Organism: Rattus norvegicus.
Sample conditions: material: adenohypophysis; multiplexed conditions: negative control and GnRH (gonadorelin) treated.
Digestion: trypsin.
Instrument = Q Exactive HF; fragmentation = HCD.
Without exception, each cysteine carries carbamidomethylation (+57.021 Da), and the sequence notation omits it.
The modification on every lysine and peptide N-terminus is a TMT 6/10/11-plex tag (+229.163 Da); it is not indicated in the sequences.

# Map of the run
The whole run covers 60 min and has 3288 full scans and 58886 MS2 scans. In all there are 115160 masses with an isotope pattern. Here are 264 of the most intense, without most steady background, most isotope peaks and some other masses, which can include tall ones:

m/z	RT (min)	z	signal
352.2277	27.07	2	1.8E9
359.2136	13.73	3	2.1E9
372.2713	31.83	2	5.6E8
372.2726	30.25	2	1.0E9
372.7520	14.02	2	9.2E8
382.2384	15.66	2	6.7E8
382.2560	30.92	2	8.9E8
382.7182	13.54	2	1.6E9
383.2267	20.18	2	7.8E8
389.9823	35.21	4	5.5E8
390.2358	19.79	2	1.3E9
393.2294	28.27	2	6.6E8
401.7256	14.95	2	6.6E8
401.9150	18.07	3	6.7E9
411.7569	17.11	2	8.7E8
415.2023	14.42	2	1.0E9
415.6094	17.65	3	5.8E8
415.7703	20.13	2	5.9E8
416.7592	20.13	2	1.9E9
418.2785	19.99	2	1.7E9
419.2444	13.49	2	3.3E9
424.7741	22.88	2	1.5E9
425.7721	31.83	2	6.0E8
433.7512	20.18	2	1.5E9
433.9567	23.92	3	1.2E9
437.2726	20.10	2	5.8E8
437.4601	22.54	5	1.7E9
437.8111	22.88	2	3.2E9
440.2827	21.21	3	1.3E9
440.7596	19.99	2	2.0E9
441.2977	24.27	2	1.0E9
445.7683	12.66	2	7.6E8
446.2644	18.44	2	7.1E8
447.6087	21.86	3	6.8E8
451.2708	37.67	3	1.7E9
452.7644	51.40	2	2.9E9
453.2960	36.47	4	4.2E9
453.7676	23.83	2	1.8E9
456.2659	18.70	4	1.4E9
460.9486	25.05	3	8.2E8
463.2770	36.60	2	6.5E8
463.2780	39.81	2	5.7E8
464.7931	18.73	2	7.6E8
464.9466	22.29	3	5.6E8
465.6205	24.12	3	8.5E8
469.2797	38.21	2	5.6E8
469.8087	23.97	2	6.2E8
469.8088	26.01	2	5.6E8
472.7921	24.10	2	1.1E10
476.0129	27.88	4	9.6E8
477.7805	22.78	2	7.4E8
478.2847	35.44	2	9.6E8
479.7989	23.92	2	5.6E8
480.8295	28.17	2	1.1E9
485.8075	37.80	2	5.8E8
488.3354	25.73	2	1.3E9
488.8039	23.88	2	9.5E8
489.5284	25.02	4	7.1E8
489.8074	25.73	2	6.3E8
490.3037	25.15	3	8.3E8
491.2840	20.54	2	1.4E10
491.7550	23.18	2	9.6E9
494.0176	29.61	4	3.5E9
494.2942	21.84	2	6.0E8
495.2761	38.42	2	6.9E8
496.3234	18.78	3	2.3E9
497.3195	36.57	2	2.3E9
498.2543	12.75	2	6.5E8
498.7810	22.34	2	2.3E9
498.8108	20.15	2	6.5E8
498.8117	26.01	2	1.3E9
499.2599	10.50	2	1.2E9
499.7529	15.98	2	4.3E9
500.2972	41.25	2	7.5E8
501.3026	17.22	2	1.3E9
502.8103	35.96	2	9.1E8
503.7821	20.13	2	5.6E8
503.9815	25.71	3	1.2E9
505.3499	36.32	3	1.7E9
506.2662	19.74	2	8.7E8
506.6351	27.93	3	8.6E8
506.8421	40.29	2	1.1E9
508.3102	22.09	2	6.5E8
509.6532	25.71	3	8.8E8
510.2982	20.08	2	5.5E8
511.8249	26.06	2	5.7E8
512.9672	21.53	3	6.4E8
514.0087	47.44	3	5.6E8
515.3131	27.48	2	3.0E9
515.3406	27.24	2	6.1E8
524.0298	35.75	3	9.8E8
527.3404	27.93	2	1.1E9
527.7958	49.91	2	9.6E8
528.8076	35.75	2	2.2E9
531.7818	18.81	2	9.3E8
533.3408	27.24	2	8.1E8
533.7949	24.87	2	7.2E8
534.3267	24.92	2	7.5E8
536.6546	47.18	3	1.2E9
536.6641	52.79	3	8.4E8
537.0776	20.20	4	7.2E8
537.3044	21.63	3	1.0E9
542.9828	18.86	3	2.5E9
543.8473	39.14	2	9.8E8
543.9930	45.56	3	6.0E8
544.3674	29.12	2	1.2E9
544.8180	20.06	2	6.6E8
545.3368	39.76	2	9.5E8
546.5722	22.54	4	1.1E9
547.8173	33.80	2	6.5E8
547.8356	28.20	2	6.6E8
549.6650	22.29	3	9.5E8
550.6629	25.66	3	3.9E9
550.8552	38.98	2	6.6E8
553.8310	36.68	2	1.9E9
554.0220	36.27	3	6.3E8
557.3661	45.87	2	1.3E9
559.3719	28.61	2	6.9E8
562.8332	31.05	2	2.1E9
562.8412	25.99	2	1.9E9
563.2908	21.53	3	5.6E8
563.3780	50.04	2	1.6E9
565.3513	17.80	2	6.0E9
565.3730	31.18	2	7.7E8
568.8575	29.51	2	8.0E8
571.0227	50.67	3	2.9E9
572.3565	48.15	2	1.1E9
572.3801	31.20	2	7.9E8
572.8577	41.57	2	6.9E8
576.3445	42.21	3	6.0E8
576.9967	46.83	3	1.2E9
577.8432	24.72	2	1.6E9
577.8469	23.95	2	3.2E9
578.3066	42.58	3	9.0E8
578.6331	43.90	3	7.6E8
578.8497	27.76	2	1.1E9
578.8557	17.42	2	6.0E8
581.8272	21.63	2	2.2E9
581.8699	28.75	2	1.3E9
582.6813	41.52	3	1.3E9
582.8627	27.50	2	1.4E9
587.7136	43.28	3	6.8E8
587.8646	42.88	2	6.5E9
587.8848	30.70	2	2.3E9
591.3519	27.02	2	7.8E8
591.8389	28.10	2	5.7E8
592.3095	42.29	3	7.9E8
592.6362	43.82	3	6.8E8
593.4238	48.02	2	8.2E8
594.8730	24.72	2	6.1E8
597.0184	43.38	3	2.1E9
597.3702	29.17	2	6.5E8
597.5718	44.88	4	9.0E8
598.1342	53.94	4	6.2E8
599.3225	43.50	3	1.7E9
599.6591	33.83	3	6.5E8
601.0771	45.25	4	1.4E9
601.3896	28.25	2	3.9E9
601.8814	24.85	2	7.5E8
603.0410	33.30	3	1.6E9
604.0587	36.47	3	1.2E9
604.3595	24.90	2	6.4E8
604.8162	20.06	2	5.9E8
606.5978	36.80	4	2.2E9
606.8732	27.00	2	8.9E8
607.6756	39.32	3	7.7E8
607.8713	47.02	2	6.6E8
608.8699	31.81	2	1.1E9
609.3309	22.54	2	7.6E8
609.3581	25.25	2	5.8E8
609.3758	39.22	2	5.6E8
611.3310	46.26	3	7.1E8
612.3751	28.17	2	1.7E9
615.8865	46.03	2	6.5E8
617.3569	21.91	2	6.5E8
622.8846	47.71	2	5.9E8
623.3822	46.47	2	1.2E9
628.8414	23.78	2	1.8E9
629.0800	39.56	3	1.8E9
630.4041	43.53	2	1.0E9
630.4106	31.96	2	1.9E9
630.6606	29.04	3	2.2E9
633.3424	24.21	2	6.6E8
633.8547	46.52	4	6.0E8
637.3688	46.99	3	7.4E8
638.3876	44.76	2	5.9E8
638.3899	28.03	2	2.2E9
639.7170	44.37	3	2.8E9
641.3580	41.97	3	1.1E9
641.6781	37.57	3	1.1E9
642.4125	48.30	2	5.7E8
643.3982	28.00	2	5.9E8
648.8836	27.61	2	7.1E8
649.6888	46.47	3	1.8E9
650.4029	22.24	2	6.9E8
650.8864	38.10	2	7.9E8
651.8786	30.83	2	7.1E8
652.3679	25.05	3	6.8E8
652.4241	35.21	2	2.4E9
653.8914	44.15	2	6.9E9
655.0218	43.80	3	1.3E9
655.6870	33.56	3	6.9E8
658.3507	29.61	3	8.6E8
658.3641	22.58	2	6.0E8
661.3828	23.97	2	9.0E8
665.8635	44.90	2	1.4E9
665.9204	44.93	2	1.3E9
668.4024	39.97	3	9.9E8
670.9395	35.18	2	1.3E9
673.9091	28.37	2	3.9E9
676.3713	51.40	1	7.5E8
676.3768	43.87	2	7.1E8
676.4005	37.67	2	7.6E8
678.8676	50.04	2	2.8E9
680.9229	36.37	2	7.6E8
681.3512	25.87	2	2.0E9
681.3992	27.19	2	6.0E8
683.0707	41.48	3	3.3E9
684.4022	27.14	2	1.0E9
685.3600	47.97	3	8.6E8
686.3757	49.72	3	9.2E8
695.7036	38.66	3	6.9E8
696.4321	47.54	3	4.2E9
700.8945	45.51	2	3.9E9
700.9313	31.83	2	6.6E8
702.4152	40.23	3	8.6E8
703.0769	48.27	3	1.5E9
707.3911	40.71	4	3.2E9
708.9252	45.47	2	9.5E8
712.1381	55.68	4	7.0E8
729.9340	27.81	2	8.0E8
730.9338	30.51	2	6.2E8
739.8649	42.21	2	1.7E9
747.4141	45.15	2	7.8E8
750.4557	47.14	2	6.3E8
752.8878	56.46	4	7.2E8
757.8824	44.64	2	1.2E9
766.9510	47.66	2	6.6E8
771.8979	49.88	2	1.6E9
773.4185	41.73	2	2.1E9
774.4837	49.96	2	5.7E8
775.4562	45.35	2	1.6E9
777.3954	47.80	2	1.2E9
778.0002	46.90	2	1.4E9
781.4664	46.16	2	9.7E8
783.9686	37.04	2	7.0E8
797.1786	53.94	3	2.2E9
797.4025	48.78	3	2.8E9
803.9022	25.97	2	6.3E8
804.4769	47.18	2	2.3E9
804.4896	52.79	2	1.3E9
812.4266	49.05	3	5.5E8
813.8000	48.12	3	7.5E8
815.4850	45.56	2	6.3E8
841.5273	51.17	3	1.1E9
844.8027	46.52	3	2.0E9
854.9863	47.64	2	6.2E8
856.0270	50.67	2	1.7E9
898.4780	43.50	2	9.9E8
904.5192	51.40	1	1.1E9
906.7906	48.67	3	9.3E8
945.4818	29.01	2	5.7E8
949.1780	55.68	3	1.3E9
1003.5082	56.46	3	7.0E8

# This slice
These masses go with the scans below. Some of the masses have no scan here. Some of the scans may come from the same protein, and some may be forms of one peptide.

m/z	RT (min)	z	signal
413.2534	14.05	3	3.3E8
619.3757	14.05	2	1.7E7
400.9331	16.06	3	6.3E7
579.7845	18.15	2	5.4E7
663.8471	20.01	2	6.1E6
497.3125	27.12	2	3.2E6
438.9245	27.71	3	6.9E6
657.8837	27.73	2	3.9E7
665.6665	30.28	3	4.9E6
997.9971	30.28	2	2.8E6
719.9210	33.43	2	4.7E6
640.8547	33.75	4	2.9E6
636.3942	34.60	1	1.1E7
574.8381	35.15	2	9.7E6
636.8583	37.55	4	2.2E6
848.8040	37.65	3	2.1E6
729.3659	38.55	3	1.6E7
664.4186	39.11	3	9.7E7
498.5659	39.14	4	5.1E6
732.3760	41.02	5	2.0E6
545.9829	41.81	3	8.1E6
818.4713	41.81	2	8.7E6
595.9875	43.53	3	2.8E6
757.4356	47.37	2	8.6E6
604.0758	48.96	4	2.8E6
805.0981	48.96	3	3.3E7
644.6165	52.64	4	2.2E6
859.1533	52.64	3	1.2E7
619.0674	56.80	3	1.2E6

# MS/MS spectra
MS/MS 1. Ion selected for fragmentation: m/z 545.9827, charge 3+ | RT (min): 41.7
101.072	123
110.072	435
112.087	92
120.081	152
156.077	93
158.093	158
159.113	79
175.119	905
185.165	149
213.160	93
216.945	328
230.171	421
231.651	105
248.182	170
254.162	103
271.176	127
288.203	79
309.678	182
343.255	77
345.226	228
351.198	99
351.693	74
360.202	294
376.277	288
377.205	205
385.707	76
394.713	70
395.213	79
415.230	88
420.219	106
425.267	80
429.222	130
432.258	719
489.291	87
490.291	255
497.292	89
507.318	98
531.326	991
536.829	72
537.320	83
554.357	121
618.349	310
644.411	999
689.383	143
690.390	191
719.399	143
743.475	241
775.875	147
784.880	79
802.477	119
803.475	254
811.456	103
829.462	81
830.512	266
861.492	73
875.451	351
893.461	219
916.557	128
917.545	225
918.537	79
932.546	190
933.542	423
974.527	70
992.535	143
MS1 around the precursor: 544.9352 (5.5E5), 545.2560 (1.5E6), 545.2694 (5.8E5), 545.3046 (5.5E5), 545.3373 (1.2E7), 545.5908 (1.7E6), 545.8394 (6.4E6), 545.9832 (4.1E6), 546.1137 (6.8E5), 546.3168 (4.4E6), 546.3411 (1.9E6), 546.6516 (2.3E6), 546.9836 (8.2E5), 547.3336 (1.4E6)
Call: M(ox)LQTSSVLVSGLR
Reliability: 0.99
Protein: Ubiquitin-like modifier-activating enzyme 1 (Uba1, Q5U300)
What each peak is:
m/z 644.411: y6
m/z 531.326: y5
m/z 175.119: y1
m/z 432.258: y4
m/z 230.171: whole tag
m/z 875.451: b6-H2O
m/z 618.349: b3
m/z 830.512: y8
m/z 490.291: b2
m/z 743.475: y7
m/z 345.226: y3
m/z 917.545: y9
m/z 893.461: b6
m/z 377.205: b1
m/z 158.093: y1-NH3
m/z 185.165: internal VL-CO
m/z 719.399: b4
m/z 992.535: b7
m/z 271.176: y2-NH3
m/z 101.072: Q immonium
m/z 213.160: internal VL
m/z 112.087: R-NH3 immonium
m/z 415.230: y4-NH3
m/z 829.462: b6-CH4SO
m/z 288.203: y2
m/z 974.527: b7-H2O

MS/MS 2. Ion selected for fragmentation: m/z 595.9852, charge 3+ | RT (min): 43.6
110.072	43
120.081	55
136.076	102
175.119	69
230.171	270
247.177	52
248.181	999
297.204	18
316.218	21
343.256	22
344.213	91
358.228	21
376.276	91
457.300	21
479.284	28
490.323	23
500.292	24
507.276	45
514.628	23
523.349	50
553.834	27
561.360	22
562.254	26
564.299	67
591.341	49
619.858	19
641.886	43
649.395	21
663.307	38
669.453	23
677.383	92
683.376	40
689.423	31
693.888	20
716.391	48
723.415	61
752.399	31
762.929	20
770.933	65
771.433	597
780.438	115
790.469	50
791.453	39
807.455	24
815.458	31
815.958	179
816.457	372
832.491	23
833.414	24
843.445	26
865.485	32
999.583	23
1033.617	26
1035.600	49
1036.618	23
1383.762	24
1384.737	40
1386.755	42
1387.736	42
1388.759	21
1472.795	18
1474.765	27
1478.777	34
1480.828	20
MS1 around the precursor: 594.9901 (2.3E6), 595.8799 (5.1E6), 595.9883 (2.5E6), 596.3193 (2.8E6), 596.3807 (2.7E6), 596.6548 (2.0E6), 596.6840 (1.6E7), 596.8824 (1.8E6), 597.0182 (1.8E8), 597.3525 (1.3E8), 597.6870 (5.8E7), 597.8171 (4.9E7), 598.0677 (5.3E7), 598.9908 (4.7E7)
Call: LFAQTYGLTGSQDR
Reliability: 0.90
Protein: Ubiquitin-like modifier-activating enzyme 1 (Uba1, Q5U300)
What each peak is:
m/z 230.171: whole tag
m/z 136.076: Y immonium
m/z 175.119: y1
m/z 120.081: F immonium
m/z 790.469: b5
m/z 663.307: y6
m/z 1478.777: b12-H2O
m/z 689.423: b4
m/z 562.254: y5
m/z 833.414: y8
m/z 490.323: b2
m/z 343.256: b1
m/z 561.360: b3

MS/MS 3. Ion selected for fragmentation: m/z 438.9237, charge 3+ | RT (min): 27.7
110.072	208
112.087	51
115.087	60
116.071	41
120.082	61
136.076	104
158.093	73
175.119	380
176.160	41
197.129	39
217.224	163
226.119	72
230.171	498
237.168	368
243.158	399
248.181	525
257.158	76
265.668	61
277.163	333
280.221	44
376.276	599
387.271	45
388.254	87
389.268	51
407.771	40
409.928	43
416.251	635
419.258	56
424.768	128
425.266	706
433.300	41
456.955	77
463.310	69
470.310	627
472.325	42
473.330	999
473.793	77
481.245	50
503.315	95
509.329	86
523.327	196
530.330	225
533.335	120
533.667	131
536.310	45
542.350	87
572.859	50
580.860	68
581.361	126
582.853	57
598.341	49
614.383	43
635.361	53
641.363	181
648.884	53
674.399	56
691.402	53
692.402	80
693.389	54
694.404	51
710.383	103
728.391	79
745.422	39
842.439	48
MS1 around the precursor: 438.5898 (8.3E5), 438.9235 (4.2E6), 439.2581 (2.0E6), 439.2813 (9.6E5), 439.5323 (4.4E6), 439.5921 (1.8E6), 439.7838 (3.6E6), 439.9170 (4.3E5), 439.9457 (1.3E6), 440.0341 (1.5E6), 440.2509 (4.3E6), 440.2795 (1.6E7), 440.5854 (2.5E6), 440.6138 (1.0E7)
Call: WPQSNPK
Reliability: 0.99
Protein: Apoptotic chromatin condensation inducer in the nucleus (Acin1, E9PST5)
What each peak is:
m/z 473.330: y2
m/z 416.251: b1
m/z 376.276: y1
m/z 230.171: whole tag
m/z 237.168: y2++
m/z 641.363: b3
m/z 710.383: b4-H2O
m/z 388.254: a1
m/z 728.391: b4
m/z 674.399: y4
m/z 842.439: b5

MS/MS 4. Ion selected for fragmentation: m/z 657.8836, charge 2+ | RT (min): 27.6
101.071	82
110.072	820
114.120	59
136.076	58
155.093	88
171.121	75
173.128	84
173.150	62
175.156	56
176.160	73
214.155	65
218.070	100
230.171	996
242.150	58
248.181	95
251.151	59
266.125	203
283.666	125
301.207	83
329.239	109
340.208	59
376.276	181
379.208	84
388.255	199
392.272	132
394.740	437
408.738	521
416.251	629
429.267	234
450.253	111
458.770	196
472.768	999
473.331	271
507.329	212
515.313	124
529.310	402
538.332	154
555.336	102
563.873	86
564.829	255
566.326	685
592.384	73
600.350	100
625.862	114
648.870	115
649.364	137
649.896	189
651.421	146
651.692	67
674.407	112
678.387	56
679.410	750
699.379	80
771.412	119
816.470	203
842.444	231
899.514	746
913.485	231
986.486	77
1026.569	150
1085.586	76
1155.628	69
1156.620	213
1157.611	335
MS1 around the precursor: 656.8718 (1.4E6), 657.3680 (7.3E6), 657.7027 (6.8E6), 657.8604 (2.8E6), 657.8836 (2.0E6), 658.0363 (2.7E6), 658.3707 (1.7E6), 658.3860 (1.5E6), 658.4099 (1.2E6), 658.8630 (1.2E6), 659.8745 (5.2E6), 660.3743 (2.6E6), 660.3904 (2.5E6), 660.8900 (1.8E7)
The same neutral mass as scan 3, in a different charge state and at about the same time. Shared peaks include that scan's b1, b5, y1, y2 and y4.
Call: WPQSNPK
Reliability: 0.95
Protein: Apoptotic chromatin condensation inducer in the nucleus (Acin1, E9PST5)
What each peak is:
m/z 230.171: whole tag
m/z 899.514: y6
m/z 416.251: b1
m/z 473.331: y2
m/z 842.444: b5
m/z 388.255: a1
m/z 376.276: y1
m/z 649.364: prec-NH3++
m/z 648.870: prec-H2O++
m/z 674.407: y4
m/z 450.253: y6++
m/z 101.071: Q immonium

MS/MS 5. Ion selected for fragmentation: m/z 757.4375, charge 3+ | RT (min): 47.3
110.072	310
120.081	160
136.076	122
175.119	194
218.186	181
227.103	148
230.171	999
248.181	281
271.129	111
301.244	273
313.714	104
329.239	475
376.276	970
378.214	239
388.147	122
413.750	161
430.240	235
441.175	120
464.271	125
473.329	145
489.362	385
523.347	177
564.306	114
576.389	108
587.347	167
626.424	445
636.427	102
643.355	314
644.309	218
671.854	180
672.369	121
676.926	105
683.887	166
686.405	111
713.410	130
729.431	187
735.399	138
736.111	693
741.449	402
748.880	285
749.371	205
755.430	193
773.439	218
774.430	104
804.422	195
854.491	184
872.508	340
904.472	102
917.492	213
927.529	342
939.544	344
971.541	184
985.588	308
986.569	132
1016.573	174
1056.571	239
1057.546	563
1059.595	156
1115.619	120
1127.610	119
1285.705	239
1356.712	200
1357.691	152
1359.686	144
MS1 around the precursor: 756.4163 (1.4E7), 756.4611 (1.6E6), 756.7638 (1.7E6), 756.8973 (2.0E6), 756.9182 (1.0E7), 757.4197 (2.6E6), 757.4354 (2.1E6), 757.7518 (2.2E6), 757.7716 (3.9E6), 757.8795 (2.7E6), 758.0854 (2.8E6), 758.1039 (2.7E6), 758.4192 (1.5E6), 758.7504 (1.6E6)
Call: QTQVSVLPEGGET(-h2o)PLFK
Reliability: 0.65
Next best: QTQVSVLPEGGE(-h2o)TPLFK 0.15
Protein: Gelsolin (Gsn, Q68FP1), if the peptide is right
What each peak is, taking the likeliest candidate:
m/z 230.171: whole tag
m/z 376.276: y1
m/z 872.508: b6
m/z 643.355: y10++
m/z 985.588: b7
m/z 1285.705: y10
m/z 773.439: b5
m/z 755.430: b5-H2O
m/z 854.491: b6-H2O
m/z 523.347: y2
m/z 120.081: F immonium
m/z 1059.595: y8
m/z 686.405: b4
m/z 636.427: y3

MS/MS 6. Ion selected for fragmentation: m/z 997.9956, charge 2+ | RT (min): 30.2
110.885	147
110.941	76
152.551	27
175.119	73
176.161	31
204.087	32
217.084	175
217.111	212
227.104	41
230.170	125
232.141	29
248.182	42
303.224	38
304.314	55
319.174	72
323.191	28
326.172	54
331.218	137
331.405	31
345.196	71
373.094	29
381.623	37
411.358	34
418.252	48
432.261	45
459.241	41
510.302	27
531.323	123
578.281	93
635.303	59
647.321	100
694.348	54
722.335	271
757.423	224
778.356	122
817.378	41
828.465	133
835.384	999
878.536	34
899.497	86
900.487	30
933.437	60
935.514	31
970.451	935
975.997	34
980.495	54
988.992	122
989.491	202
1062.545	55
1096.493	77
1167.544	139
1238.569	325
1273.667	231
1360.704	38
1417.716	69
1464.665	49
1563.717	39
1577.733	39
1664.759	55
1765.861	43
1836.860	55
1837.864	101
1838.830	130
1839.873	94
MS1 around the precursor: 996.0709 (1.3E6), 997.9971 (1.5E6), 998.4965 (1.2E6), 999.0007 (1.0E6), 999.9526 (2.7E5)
Call: TSCGSPNYAAPEVISGR
Reliability: 0.99
Protein: 5'-AMP-activated protein kinase catalytic subunit alpha-1 (Prkaa1, P54645) (or a close relative)
What each peak is:
m/z 1238.569: b10
m/z 722.335: b5
m/z 1273.667: y12
m/z 757.423: y7
m/z 989.491: prec-NH3++
m/z 1167.544: b9
m/z 331.218: b1
m/z 828.465: y8
m/z 230.170: whole tag
m/z 531.323: y5
m/z 988.992: prec-H2O++
m/z 578.281: b3
m/z 899.497: y9
m/z 1096.493: b8
m/z 175.119: y1
m/z 319.174: y3
m/z 1417.716: y14
m/z 933.437: b7
m/z 635.303: b4
m/z 1664.759: y16
m/z 1062.545: y10
m/z 326.172: internal PEV
m/z 1464.665: b12
m/z 418.252: b2
m/z 432.261: y4
m/z 227.104: internal PE
m/z 1577.733: y15
m/z 1563.717: b13
m/z 1360.704: y13
m/z 303.224: a1
m/z 232.141: y2

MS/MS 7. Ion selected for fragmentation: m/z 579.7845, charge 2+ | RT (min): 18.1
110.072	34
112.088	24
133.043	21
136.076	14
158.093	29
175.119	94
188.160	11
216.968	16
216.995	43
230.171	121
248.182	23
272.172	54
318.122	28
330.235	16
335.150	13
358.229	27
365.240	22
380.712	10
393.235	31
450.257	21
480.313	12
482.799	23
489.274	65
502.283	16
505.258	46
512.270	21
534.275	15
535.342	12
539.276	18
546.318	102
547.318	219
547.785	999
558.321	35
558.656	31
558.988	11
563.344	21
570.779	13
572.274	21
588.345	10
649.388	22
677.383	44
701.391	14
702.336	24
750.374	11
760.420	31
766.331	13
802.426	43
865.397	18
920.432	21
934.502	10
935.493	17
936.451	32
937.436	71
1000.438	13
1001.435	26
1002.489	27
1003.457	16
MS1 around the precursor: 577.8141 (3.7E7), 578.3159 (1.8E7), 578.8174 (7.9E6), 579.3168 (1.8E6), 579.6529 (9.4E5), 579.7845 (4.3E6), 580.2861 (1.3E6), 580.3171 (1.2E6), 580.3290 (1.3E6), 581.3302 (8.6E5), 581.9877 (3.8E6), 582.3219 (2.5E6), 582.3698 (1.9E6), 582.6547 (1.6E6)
Call: YGLNM(ox)CR
Reliability: 0.90
Protein: Small ribosomal subunit protein uS14 (Rps29, P62275)
What each peak is:
m/z 547.785: prec-CH4SO++
m/z 230.171: whole tag
m/z 175.119: y1
m/z 677.383: b4
m/z 760.420: b5-CH4SO
m/z 393.235: b1
m/z 158.093: y1-NH3
m/z 318.122: y2-NH3
m/z 702.336: y6-CH4SO
m/z 112.088: R-NH3 immonium
m/z 365.240: a1
m/z 649.388: a4
m/z 563.344: b3
m/z 133.043: C(cam) immonium
m/z 450.257: b2
m/z 136.076: Y immonium
m/z 570.779: prec-H2O++
m/z 766.331: y6
m/z 335.150: y2
m/z 535.342: a3

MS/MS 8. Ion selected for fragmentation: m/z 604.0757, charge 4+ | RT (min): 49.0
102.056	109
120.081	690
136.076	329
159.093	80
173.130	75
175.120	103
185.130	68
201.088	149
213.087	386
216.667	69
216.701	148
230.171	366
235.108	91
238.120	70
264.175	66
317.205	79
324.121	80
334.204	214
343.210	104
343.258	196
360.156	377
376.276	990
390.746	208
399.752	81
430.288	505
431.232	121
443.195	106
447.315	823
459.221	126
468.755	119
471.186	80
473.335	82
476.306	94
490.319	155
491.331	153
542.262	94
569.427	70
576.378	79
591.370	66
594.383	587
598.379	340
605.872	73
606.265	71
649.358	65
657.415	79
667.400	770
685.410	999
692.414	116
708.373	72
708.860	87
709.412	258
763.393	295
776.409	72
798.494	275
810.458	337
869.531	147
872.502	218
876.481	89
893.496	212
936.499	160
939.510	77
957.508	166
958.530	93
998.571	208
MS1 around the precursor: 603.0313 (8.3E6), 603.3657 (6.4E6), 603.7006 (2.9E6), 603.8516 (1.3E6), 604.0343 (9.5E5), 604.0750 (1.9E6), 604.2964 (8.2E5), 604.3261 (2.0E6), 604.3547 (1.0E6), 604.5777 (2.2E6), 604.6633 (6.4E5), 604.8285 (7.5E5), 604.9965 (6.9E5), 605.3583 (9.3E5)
Call: SLPASLAEPDFVM(ox)TDFAK
Reliability: 0.99
Protein: Ubiquitin-like modifier-activating enzyme 1 (Uba1, Q5U300)
What each peak is:
m/z 685.410: b5
m/z 376.276: y1
m/z 447.315: y2
m/z 667.400: b5-H2O
m/z 120.081: F immonium
m/z 594.383: y3
m/z 430.288: b2
m/z 213.087: internal PD
m/z 360.156: internal PDF
m/z 230.171: whole tag
m/z 598.379: b4
m/z 810.458: y5
m/z 798.494: b6
m/z 709.412: y4
m/z 893.496: y6-CH4SO
m/z 998.571: b8
m/z 201.088: internal AE
m/z 869.531: b7
m/z 102.056: E immonium
m/z 657.415: a5
m/z 317.205: b1
m/z 606.265: internal PDFVM(ox)
m/z 185.130: internal LA

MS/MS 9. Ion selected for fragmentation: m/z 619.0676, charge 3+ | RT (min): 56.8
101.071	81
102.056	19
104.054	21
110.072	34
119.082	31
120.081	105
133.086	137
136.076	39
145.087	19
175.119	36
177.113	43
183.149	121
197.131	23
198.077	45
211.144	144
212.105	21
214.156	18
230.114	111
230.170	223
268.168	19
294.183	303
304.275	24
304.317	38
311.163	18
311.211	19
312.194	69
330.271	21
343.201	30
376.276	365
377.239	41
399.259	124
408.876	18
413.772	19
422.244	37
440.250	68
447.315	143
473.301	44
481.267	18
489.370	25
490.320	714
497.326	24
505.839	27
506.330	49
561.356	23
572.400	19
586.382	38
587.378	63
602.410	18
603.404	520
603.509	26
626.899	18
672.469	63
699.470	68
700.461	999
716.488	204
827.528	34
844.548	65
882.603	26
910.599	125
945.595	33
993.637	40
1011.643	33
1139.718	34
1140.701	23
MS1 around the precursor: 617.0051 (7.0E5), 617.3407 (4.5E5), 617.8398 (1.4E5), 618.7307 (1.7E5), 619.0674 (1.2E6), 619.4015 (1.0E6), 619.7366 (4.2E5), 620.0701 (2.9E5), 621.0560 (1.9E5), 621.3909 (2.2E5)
Call: FLPLPLTQLLNK
Reliability: 0.99
Protein: All-trans-retinol 13,14-reductase (Retsat, Q8VHE9)
What each peak is:
m/z 700.461: b4
m/z 490.320: b2
m/z 603.404: y3
m/z 376.276: y1
m/z 294.183: internal PLT-H2O
m/z 230.170: whole tag
m/z 716.488: y4
m/z 211.144: internal LP
m/z 910.599: b6
m/z 183.149: internal LP-CO
m/z 230.114: internal TQ
m/z 120.081: F immonium
m/z 101.071: Q immonium
m/z 312.194: internal PLT
m/z 440.250: internal PLTQ
m/z 844.548: y5
m/z 672.469: a4
m/z 587.378: b3
m/z 473.301: y6++
m/z 377.239: b1
m/z 993.637: b7-H2O
m/z 586.382: y3-NH3
m/z 827.528: y5-NH3
m/z 945.595: y6
m/z 1011.643: b7
m/z 343.201: internal LTQ
m/z 882.603: a6
m/z 212.105: internal TQ-H2O

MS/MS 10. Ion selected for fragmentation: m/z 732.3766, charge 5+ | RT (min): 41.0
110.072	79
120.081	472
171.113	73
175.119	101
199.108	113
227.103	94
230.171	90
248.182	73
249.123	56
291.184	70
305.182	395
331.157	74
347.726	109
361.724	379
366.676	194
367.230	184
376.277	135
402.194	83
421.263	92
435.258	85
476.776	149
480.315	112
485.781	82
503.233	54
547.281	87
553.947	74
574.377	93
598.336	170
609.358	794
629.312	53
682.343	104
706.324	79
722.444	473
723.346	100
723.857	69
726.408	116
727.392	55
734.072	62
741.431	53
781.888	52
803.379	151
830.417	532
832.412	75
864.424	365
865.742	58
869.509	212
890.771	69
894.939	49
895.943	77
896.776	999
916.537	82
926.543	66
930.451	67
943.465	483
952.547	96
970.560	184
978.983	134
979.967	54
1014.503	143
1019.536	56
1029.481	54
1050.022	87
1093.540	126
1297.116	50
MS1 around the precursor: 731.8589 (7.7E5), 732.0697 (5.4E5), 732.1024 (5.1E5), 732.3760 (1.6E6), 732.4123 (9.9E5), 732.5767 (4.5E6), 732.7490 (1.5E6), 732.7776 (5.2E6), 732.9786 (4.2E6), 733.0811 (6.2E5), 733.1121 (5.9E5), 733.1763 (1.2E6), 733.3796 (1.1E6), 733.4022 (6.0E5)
Call: HLEIFTPPGGGHSAAAPEPAQPRPDAGGDFYLR
Reliability: 0.99
Protein: protein-ribulosamine 3-kinase (Fn3krp, F7F739)
What each peak is:
m/z 896.776: y27+++
m/z 609.358: b3
m/z 830.417: y15++
m/z 943.465: y17++
m/z 722.444: b4
m/z 120.081: F immonium
m/z 305.182: b3++
m/z 361.724: b4++
m/z 864.424: y26+++
m/z 869.509: b5
m/z 367.230: b1
m/z 970.560: b6
m/z 598.336: y4
m/z 476.776: b6-H2O++
m/z 1014.503: y19++
m/z 978.983: y18++
m/z 1093.540: y21++
m/z 199.108: internal TP
m/z 480.315: b2
m/z 682.343: y12++
m/z 175.119: y1
m/z 952.547: b6-H2O
m/z 227.103: internal PE
m/z 230.171: whole tag
m/z 1050.022: y20++
m/z 435.258: b5++
m/z 485.781: b6++
m/z 110.072: H immonium
m/z 553.947: y15+++
m/z 171.113: internal TP-CO
m/z 930.451: y28+++
m/z 249.123: internal FT
m/z 629.312: y17+++
m/z 781.888: y14++
m/z 894.939: y16++

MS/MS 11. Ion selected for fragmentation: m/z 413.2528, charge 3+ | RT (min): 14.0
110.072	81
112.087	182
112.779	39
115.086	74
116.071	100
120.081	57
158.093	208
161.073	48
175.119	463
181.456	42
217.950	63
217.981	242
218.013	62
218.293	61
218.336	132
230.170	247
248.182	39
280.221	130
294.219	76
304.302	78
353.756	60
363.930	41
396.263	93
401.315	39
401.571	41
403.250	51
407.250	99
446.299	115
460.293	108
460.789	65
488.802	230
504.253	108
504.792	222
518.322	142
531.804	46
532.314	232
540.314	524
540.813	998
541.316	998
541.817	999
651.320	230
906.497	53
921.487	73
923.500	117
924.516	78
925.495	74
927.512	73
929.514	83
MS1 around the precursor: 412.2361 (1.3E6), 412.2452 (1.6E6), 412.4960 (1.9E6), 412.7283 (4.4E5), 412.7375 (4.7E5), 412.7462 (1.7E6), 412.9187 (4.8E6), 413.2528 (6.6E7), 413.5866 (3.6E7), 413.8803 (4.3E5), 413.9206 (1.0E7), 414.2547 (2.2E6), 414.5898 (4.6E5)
Call: KFGQGSR
Reliability: 0.99
Protein: Small ribosomal subunit protein uS14 (Rps29, P62275)
What each peak is:
m/z 175.119: y1
m/z 230.170: whole tag
m/z 532.314: b6++
m/z 488.802: b5++
m/z 651.320: y6
m/z 158.093: y1-NH3
m/z 112.087: R-NH3 immonium
m/z 504.253: y5
m/z 460.293: b4++
m/z 407.250: prec-H2O+++
m/z 396.263: b3++
m/z 294.219: b1++
m/z 120.081: F immonium

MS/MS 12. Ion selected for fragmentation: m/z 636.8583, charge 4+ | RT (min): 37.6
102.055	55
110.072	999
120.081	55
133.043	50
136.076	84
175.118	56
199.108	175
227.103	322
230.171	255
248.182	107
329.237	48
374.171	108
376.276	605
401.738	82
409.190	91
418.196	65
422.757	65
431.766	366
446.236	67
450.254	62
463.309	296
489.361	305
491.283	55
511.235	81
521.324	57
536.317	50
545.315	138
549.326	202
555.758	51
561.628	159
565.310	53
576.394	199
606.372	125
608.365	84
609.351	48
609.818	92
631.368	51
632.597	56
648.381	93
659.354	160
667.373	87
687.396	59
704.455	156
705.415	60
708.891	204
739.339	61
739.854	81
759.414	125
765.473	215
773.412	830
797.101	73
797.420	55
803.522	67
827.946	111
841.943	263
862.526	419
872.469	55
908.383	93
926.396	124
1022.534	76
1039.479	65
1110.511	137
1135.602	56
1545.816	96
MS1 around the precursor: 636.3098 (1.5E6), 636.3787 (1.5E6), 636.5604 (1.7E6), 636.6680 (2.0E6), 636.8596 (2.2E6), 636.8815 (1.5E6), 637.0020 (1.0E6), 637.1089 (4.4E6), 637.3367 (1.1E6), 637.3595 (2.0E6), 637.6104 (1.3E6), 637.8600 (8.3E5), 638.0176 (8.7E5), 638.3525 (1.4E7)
Call: VSETRPSTMVVEHPEFLK
Reliability: 0.90
Protein: Gelsolin (Gsn, Q68FP1)
What each peak is:
m/z 110.072: H immonium
m/z 773.412: b12++
m/z 376.276: y1
m/z 862.526: y5
m/z 431.766: y5++
m/z 227.103: internal PE
m/z 489.361: y2
m/z 841.943: b13++
m/z 230.171: whole tag
m/z 765.473: y4
m/z 708.891: b11++
m/z 199.108: internal PE-CO
m/z 659.354: b10++
m/z 561.628: b13+++
m/z 545.315: b3
m/z 374.171: internal PEF
m/z 1545.816: b12
m/z 609.818: b9++
m/z 667.373: y15+++
m/z 401.738: b5++
m/z 422.757: y5-H2O++
m/z 632.597: prec-NH3++++
m/z 120.081: F immonium
m/z 102.055: E immonium
m/z 329.237: b1

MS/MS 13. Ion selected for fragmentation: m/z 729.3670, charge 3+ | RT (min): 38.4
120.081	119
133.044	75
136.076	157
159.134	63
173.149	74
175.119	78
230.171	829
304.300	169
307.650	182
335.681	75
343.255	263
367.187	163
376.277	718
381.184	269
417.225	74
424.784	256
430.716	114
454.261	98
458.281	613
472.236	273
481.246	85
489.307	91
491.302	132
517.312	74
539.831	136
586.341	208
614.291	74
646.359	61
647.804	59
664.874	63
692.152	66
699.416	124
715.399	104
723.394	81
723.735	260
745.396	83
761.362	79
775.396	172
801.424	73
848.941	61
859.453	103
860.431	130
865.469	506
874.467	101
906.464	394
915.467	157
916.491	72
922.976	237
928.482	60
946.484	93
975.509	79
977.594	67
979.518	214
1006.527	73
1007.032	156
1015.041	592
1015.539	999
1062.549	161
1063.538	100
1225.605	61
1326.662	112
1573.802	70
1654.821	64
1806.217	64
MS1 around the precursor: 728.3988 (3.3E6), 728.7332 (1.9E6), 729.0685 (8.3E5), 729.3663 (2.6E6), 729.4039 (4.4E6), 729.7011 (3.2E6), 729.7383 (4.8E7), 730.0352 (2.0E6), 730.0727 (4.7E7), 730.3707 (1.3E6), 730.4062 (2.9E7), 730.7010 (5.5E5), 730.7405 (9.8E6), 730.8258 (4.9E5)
Call: SHCFVTYSTVEEAVATR
Reliability: 0.99
Protein: Apoptotic chromatin condensation inducer in the nucleus (Acin1, E9PST5)
What each peak is:
m/z 230.171: whole tag
m/z 472.236: b6-H2O++
m/z 381.184: b4++
m/z 307.650: b3++
m/z 775.396: y7
m/z 1062.549: y10
m/z 136.076: Y immonium
m/z 860.431: b5
m/z 120.081: F immonium
m/z 430.716: b5++
m/z 1326.662: y12
m/z 874.467: y8
m/z 454.261: b2
m/z 481.246: b6++
m/z 975.509: y9
m/z 761.362: b4
m/z 175.119: y1
m/z 133.044: C(cam) immonium
m/z 517.312: y5
m/z 614.291: b3
m/z 1225.605: y11
m/z 646.359: y6
m/z 647.804: b9-H2O++

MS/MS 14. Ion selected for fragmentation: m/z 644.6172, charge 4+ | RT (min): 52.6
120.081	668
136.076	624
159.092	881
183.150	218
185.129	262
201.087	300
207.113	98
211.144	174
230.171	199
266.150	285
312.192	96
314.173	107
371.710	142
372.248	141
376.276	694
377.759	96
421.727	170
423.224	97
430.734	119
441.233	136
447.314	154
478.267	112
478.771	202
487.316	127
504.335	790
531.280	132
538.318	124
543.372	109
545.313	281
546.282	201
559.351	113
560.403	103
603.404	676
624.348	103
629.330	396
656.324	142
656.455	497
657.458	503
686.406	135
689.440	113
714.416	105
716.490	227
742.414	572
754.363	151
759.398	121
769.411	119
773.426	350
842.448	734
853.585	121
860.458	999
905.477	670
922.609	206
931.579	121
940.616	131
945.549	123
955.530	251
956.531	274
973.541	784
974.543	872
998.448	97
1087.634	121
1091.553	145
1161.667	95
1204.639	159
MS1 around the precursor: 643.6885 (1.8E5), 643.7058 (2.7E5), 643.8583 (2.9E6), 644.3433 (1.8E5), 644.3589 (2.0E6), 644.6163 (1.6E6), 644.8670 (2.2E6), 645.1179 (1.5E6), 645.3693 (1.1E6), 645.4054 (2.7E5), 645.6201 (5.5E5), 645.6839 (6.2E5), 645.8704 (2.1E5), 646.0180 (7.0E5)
Call: AAPCIYWLPLTESQIVQK
Reliability: 0.99
Protein: Apoptotic chromatin condensation inducer in the nucleus (Acin1, E9PST5)
What each peak is:
m/z 159.092: W immonium
m/z 504.335: y2
m/z 376.276: y1
m/z 603.404: y3
m/z 905.477: b6
m/z 136.076: Y immonium
m/z 742.414: b5
m/z 629.330: b4
m/z 716.490: y4
m/z 230.171: whole tag
m/z 1204.639: b8
m/z 1091.553: b7
m/z 656.324: internal PLTESQ
m/z 372.248: b2
m/z 441.233: internal PLTE
m/z 686.406: y10++
m/z 931.579: y6
m/z 714.416: a5
m/z 312.192: internal PLT
m/z 1161.667: y8

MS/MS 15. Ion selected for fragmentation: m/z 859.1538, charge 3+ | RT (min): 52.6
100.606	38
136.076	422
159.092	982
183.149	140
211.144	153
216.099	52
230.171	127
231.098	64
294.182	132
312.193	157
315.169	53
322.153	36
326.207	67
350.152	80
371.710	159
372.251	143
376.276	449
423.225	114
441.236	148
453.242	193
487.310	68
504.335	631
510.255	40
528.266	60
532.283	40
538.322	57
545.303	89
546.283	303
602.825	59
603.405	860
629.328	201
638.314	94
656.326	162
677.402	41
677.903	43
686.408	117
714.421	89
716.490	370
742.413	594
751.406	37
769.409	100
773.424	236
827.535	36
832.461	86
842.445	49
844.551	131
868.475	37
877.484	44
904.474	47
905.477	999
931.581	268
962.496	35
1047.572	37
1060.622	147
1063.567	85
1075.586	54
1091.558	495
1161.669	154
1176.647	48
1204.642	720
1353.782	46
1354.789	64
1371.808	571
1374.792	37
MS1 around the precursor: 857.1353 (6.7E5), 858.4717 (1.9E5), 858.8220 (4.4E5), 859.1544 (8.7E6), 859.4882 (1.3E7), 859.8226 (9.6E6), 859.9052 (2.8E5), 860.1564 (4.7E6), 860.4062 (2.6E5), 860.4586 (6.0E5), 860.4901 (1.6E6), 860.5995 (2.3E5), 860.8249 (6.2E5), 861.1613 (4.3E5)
Same neutral mass as scan 14, at another charge and at about the same time. The peaks in common include that scan's b8, y1, y2, y3, y4, y6, y8 and y10++.
Call: AAPCIYWLPLTESQIVQK
Reliability: 0.99
Protein: Apoptotic chromatin condensation inducer in the nucleus (Acin1, E9PST5)
What each peak is:
m/z 905.477: b6
m/z 159.092: W immonium
m/z 603.405: y3
m/z 1204.642: b8
m/z 504.335: y2
m/z 742.413: b5
m/z 1371.808: y10
m/z 1091.558: b7
m/z 376.276: y1
m/z 136.076: Y immonium
m/z 716.490: y4
m/z 931.581: y6
m/z 629.328: b4
m/z 656.326: internal PLTESQ
m/z 312.193: internal PLT
m/z 1161.669: y8
m/z 211.144: internal LP
m/z 441.236: internal PLTE
m/z 1060.622: y7
m/z 183.149: internal LP-CO
m/z 294.182: internal PLT-H2O
m/z 844.551: y5
m/z 230.171: whole tag
m/z 686.408: y10++
m/z 714.421: a5
m/z 1063.567: a7
m/z 350.152: internal YW
m/z 487.310: y2-NH3
m/z 231.098: internal TE
m/z 1354.789: y10-NH3
m/z 528.266: internal PLTES
m/z 216.099: internal SQ
m/z 1176.647: a8
m/z 877.484: a6
m/z 677.903: y10-H2O++ isotope
m/z 677.402: y10-H2O++
m/z 322.153: internal YW-CO

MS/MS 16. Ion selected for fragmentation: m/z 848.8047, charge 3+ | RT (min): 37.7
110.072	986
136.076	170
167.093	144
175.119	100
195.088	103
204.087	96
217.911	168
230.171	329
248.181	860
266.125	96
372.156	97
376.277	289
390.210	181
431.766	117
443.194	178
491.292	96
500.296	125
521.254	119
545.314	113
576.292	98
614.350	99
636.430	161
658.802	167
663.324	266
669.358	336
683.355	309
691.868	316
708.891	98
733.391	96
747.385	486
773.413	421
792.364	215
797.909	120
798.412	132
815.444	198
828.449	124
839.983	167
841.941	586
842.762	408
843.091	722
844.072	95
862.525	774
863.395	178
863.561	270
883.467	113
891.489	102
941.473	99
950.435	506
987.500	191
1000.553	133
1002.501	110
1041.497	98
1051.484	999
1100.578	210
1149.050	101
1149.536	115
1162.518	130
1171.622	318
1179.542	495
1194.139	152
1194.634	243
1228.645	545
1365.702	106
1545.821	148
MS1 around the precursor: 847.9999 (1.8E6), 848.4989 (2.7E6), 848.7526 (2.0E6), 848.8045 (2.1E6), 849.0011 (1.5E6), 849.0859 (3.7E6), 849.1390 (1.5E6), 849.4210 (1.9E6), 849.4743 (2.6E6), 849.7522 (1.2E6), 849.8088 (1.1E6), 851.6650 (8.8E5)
The same neutral mass as scan 12, at another charge and at about the same time. The peaks in common include scan 12's b3, b11++, b12, b12++, b13++, y1, y5 and y5++.
Call: VSETRPSTMVVEHPEFLK
Reliability: 0.90
Protein: Gelsolin (Gsn, Q68FP1)
What each peak is:
m/z 110.072: H immonium
m/z 862.525: y5
m/z 841.941: b13++
m/z 773.413: b12++
m/z 230.171: whole tag
m/z 376.277: y1
m/z 636.430: y3
m/z 1545.821: b12
m/z 1000.553: y15++
m/z 500.296: y6++
m/z 431.766: y5++
m/z 545.314: b3
m/z 614.350: y8++
m/z 708.891: b11++
m/z 491.292: y6-H2O++

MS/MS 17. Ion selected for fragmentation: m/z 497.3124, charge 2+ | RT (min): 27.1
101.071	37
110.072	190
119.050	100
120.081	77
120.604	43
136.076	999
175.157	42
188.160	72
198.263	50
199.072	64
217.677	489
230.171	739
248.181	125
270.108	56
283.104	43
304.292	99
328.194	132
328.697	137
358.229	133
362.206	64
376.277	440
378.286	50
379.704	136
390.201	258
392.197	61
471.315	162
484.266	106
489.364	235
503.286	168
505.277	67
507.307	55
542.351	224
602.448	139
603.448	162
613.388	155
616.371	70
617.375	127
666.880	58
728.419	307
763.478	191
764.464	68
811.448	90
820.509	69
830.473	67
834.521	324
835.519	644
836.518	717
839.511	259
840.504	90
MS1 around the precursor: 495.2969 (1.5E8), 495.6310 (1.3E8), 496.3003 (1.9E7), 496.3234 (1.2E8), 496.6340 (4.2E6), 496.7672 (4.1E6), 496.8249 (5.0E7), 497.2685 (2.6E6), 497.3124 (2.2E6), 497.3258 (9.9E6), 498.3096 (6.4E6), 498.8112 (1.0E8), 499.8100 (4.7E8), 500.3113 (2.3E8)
Call: unidentified

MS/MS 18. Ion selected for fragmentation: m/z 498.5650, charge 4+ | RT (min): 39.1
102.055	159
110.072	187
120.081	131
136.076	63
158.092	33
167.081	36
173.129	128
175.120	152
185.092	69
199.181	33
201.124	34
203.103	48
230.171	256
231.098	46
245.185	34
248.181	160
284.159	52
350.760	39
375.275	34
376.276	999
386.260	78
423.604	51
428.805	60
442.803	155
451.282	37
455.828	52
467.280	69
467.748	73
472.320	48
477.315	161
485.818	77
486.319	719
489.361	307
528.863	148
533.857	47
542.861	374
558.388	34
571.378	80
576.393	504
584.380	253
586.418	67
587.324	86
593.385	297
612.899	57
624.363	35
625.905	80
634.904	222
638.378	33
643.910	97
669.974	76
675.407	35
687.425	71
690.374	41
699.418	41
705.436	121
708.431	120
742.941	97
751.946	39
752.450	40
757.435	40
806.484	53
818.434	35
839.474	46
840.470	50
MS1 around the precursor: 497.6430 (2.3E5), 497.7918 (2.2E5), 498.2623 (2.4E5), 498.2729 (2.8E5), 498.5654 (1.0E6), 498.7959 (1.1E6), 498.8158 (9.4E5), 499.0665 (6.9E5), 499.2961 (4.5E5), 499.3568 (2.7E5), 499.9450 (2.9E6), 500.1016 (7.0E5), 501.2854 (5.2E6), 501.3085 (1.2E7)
Call: KPSISITTESLK
Reliability: 0.99
Protein: Apoptotic chromatin condensation inducer in the nucleus (Acin1, E9PST5)
What each peak is:
m/z 376.276: y1
m/z 486.319: b5++
m/z 576.393: y3
m/z 542.861: b6++
m/z 489.361: y2
m/z 593.385: b7++
m/z 230.171: whole tag
m/z 584.380: b7-H2O++
m/z 634.904: b8-H2O++
m/z 477.315: b5-H2O++
m/z 102.055: E immonium
m/z 442.803: b4++
m/z 173.129: internal SI-CO
m/z 705.436: y4
m/z 708.431: b9++
m/z 643.910: b8++
m/z 742.941: b10-H2O++
m/z 386.260: b3++
m/z 687.425: y4-H2O
m/z 185.092: internal PS
m/z 806.484: y5
m/z 203.103: internal TT
m/z 533.857: b6-H2O++
m/z 231.098: internal TE
m/z 699.418: b9-H2O++
m/z 752.450: b10++ isotope
m/z 751.946: b10++
m/z 167.081: internal PS-H2O
m/z 245.185: y2++
m/z 558.388: y3-H2O
m/z 201.124: internal SI

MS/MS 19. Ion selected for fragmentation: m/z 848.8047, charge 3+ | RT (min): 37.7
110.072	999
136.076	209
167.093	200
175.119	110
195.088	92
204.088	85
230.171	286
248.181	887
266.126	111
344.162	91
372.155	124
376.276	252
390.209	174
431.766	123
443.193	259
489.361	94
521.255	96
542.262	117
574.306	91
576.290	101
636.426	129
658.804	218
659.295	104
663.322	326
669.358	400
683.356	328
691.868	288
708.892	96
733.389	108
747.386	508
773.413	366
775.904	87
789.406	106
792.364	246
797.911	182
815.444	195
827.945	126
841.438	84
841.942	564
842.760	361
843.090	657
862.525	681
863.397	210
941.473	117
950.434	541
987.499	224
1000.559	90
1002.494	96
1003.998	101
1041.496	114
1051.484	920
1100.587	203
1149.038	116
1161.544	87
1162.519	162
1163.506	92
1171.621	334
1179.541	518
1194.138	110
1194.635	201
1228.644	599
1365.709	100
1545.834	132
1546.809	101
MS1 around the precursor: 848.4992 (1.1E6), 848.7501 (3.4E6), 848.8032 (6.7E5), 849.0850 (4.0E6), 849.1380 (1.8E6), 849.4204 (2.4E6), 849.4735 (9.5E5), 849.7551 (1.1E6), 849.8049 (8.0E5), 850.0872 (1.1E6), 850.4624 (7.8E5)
Same precursor as scan 16 and at about the same time. The peaks in common include that scan's b11++, b12++, b13++, y1, y3, y5 and y5++.
Call: VSETRPSTMVVEHPEFLK
Reliability: 0.90
Protein: Gelsolin (Gsn, Q68FP1)
What each peak is:
m/z 110.072: H immonium
m/z 862.525: y5
m/z 841.942: b13++
m/z 773.413: b12++
m/z 230.171: whole tag
m/z 376.276: y1
m/z 636.426: y3
m/z 431.766: y5++
m/z 708.892: b11++
m/z 489.361: y2

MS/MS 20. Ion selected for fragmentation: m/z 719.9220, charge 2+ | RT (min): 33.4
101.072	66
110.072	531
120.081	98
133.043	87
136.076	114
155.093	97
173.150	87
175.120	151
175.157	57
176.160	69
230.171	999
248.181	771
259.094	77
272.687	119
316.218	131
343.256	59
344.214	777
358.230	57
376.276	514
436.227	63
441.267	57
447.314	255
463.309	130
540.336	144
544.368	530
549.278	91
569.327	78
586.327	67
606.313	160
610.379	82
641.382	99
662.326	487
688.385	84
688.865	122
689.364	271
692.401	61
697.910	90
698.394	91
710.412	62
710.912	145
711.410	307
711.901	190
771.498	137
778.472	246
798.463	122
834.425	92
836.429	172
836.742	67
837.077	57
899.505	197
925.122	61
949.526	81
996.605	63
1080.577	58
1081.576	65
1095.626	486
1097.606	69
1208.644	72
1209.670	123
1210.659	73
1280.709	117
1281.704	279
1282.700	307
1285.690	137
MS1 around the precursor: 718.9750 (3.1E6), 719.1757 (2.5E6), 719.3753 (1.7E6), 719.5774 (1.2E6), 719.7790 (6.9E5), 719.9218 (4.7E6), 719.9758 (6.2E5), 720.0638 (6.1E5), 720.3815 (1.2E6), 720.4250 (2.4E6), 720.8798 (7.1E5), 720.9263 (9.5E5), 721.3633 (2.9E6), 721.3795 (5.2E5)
Call: NPVTSTFSK
Reliability: 0.99
Protein: 5'-AMP-activated protein kinase catalytic subunit alpha-1 (Prkaa1, P54645)
What each peak is:
m/z 230.171: whole tag
m/z 344.214: b1
m/z 376.276: y1
m/z 1095.626: y8
m/z 899.505: y6
m/z 710.912: prec-H2O++
m/z 540.336: b3
m/z 316.218: a1
m/z 463.309: y2
m/z 798.463: y5
m/z 641.382: b4
m/z 120.081: F immonium
m/z 610.379: y3
m/z 710.412: b5-H2O
m/z 441.267: b2

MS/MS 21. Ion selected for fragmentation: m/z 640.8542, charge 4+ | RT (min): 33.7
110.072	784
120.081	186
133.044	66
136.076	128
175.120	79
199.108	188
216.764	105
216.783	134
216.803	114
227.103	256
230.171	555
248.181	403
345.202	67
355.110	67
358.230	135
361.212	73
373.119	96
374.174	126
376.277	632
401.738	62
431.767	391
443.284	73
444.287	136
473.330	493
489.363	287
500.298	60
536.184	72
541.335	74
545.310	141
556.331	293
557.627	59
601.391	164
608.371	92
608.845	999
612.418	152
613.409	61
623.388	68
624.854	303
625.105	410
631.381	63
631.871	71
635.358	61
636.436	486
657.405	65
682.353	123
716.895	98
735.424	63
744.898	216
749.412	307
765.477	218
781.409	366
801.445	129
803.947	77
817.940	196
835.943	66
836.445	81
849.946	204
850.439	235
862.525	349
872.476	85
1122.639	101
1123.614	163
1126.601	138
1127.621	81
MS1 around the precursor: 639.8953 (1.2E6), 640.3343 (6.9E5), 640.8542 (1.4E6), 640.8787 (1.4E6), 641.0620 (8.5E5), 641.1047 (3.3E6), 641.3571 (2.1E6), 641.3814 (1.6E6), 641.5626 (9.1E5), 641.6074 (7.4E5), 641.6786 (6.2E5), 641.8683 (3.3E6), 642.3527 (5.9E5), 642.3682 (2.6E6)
Against scan 12, the neutral mass is about 15.98 Da heavier. Recurring here: scan 12's b3, b5++, y1, y2, y4, y5 and y5++. Shifted by that mass, divided by the ion's charge: scan 12's b11++ to 716.895, b12++ to 781.409, b13++ to 849.946.
Call: VSETRPSTM(ox)VVEHPEFLK
Reliability: 0.99
Protein: Gelsolin (Gsn, Q68FP1)
What each peak is:
m/z 110.072: H immonium
m/z 376.277: y1
m/z 230.171: whole tag
m/z 636.436: y3
m/z 625.105: prec-CH4SO++++ isotope
m/z 431.767: y5++
m/z 781.409: b12++
m/z 862.525: y5
m/z 624.854: prec-CH4SO++++
m/z 489.363: y2
m/z 765.477: y4
m/z 849.946: b13++
m/z 120.081: F immonium
m/z 545.310: b3
m/z 374.174: internal PEF
m/z 716.895: b11++
m/z 401.738: b5++
m/z 500.298: y6++

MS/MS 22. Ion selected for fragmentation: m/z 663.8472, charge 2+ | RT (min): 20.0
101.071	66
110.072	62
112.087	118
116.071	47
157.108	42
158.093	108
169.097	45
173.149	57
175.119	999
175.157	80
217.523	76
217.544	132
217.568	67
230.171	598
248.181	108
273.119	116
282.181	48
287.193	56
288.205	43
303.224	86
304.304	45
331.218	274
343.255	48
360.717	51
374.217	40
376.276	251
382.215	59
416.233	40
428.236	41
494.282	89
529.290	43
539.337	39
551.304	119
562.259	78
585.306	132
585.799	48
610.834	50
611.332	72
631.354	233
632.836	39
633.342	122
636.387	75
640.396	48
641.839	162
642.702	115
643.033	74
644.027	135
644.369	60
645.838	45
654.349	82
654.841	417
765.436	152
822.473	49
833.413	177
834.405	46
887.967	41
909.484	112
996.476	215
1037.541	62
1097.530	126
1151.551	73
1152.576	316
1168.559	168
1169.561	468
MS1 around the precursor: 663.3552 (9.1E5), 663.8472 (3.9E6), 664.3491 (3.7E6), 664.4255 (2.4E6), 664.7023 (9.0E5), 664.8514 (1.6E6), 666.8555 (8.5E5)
Compared with scan 2, the neutral mass is about 459.25 Da lighter. The peaks in common include that scan's y1, y5 and y8. Moved by the same mass: scan 2's b5 to 331.218 (b1 here).
Call: TYGLTGSQDR
Reliability: 0.99
Protein: Ubiquitin-like modifier-activating enzyme 1 (Uba1, Q5U300)
What each peak is:
m/z 175.119: y1
m/z 230.171: whole tag
m/z 654.841: prec-H2O++
m/z 1152.576: b9
m/z 331.218: b1
m/z 996.476: y9
m/z 833.413: y8
m/z 765.436: b5
m/z 551.304: b3
m/z 112.087: R-NH3 immonium
m/z 273.119: y2-NH3
m/z 909.484: b7
m/z 158.093: y1-NH3
m/z 494.282: b2
m/z 303.224: a1
m/z 562.259: y5
m/z 101.071: Q immonium
m/z 1037.541: b8
m/z 157.108: y1-H2O

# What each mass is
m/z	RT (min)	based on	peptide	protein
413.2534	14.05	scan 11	KFGQGSR	Rps29
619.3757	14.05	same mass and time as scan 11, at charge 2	KFGQGSR	Rps29
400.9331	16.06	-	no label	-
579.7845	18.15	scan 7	YGLNM(ox)CR	Rps29
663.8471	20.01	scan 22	TYGLTGSQDR	Uba1
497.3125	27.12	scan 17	no label	-
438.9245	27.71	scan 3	WPQSNPK	Acin1
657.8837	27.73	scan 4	WPQSNPK	Acin1
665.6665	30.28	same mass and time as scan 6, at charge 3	TSCGSPNYAAPEVISGR	Prkaa1 (or a close relative)
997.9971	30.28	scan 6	TSCGSPNYAAPEVISGR	Prkaa1 (or a close relative)
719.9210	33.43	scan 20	NPVTSTFSK	Prkaa1
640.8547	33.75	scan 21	VSETRPSTM(ox)VVEHPEFLK	Gsn
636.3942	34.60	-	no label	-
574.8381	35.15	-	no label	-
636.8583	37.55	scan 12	VSETRPSTMVVEHPEFLK	Gsn
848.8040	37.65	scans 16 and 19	VSETRPSTMVVEHPEFLK	Gsn
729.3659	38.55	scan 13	SHCFVTYSTVEEAVATR	Acin1
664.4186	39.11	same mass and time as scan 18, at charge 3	KPSISITTESLK	Acin1
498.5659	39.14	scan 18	KPSISITTESLK	Acin1
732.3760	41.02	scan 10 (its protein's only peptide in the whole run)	HLEIFTPPGGGHSAAAPEPAQPRPDAGGDFYLR	Fn3krp (rests on one peptide)
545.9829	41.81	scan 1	M(ox)LQTSSVLVSGLR	Uba1
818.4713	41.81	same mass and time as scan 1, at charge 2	M(ox)LQTSSVLVSGLR	Uba1
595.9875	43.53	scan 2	LFAQTYGLTGSQDR	Uba1
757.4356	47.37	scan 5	QTQVSVLPEGGET(-h2o)PLFK (uncertain)	Gsn, if the peptide is right
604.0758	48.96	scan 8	SLPASLAEPDFVM(ox)TDFAK	Uba1
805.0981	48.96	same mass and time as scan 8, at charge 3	SLPASLAEPDFVM(ox)TDFAK	Uba1
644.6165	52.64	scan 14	AAPCIYWLPLTESQIVQK	Acin1
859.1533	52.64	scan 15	AAPCIYWLPLTESQIVQK	Acin1
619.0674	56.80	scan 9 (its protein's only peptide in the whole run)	FLPLPLTQLLNK	Retsat (rests on one peptide)

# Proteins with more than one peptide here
- Scans 1, 2, 8 and 22: 4 peptides of Ubiquitin-like modifier-activating enzyme 1 (Uba1, Q5U300). These scans cover residues 69-81, 305-322 and 771-784 of its 1058 residues.
- Scans 3, 4, 13, 14, 15 and 18: 4 peptides of Apoptotic chromatin condensation inducer in the nucleus (Acin1, E9PST5). These scans cover residues 862-873, 1050-1066, 1074-1080 and 1220-1237 of its 1339 residues.
- Scans 6 and 20: 2 peptides of 5'-AMP-activated protein kinase catalytic subunit alpha-1 (Prkaa1, P54645). These scans cover residues 183-199 and 449-457 of its 559 residues. 1 of the peptides could also come from a close relative.
- Scans 7 and 11: 2 peptides of Small ribosomal subunit protein uS14 (Rps29, P62275). These scans cover residues 13-19 and 34-40 of its 56 residues.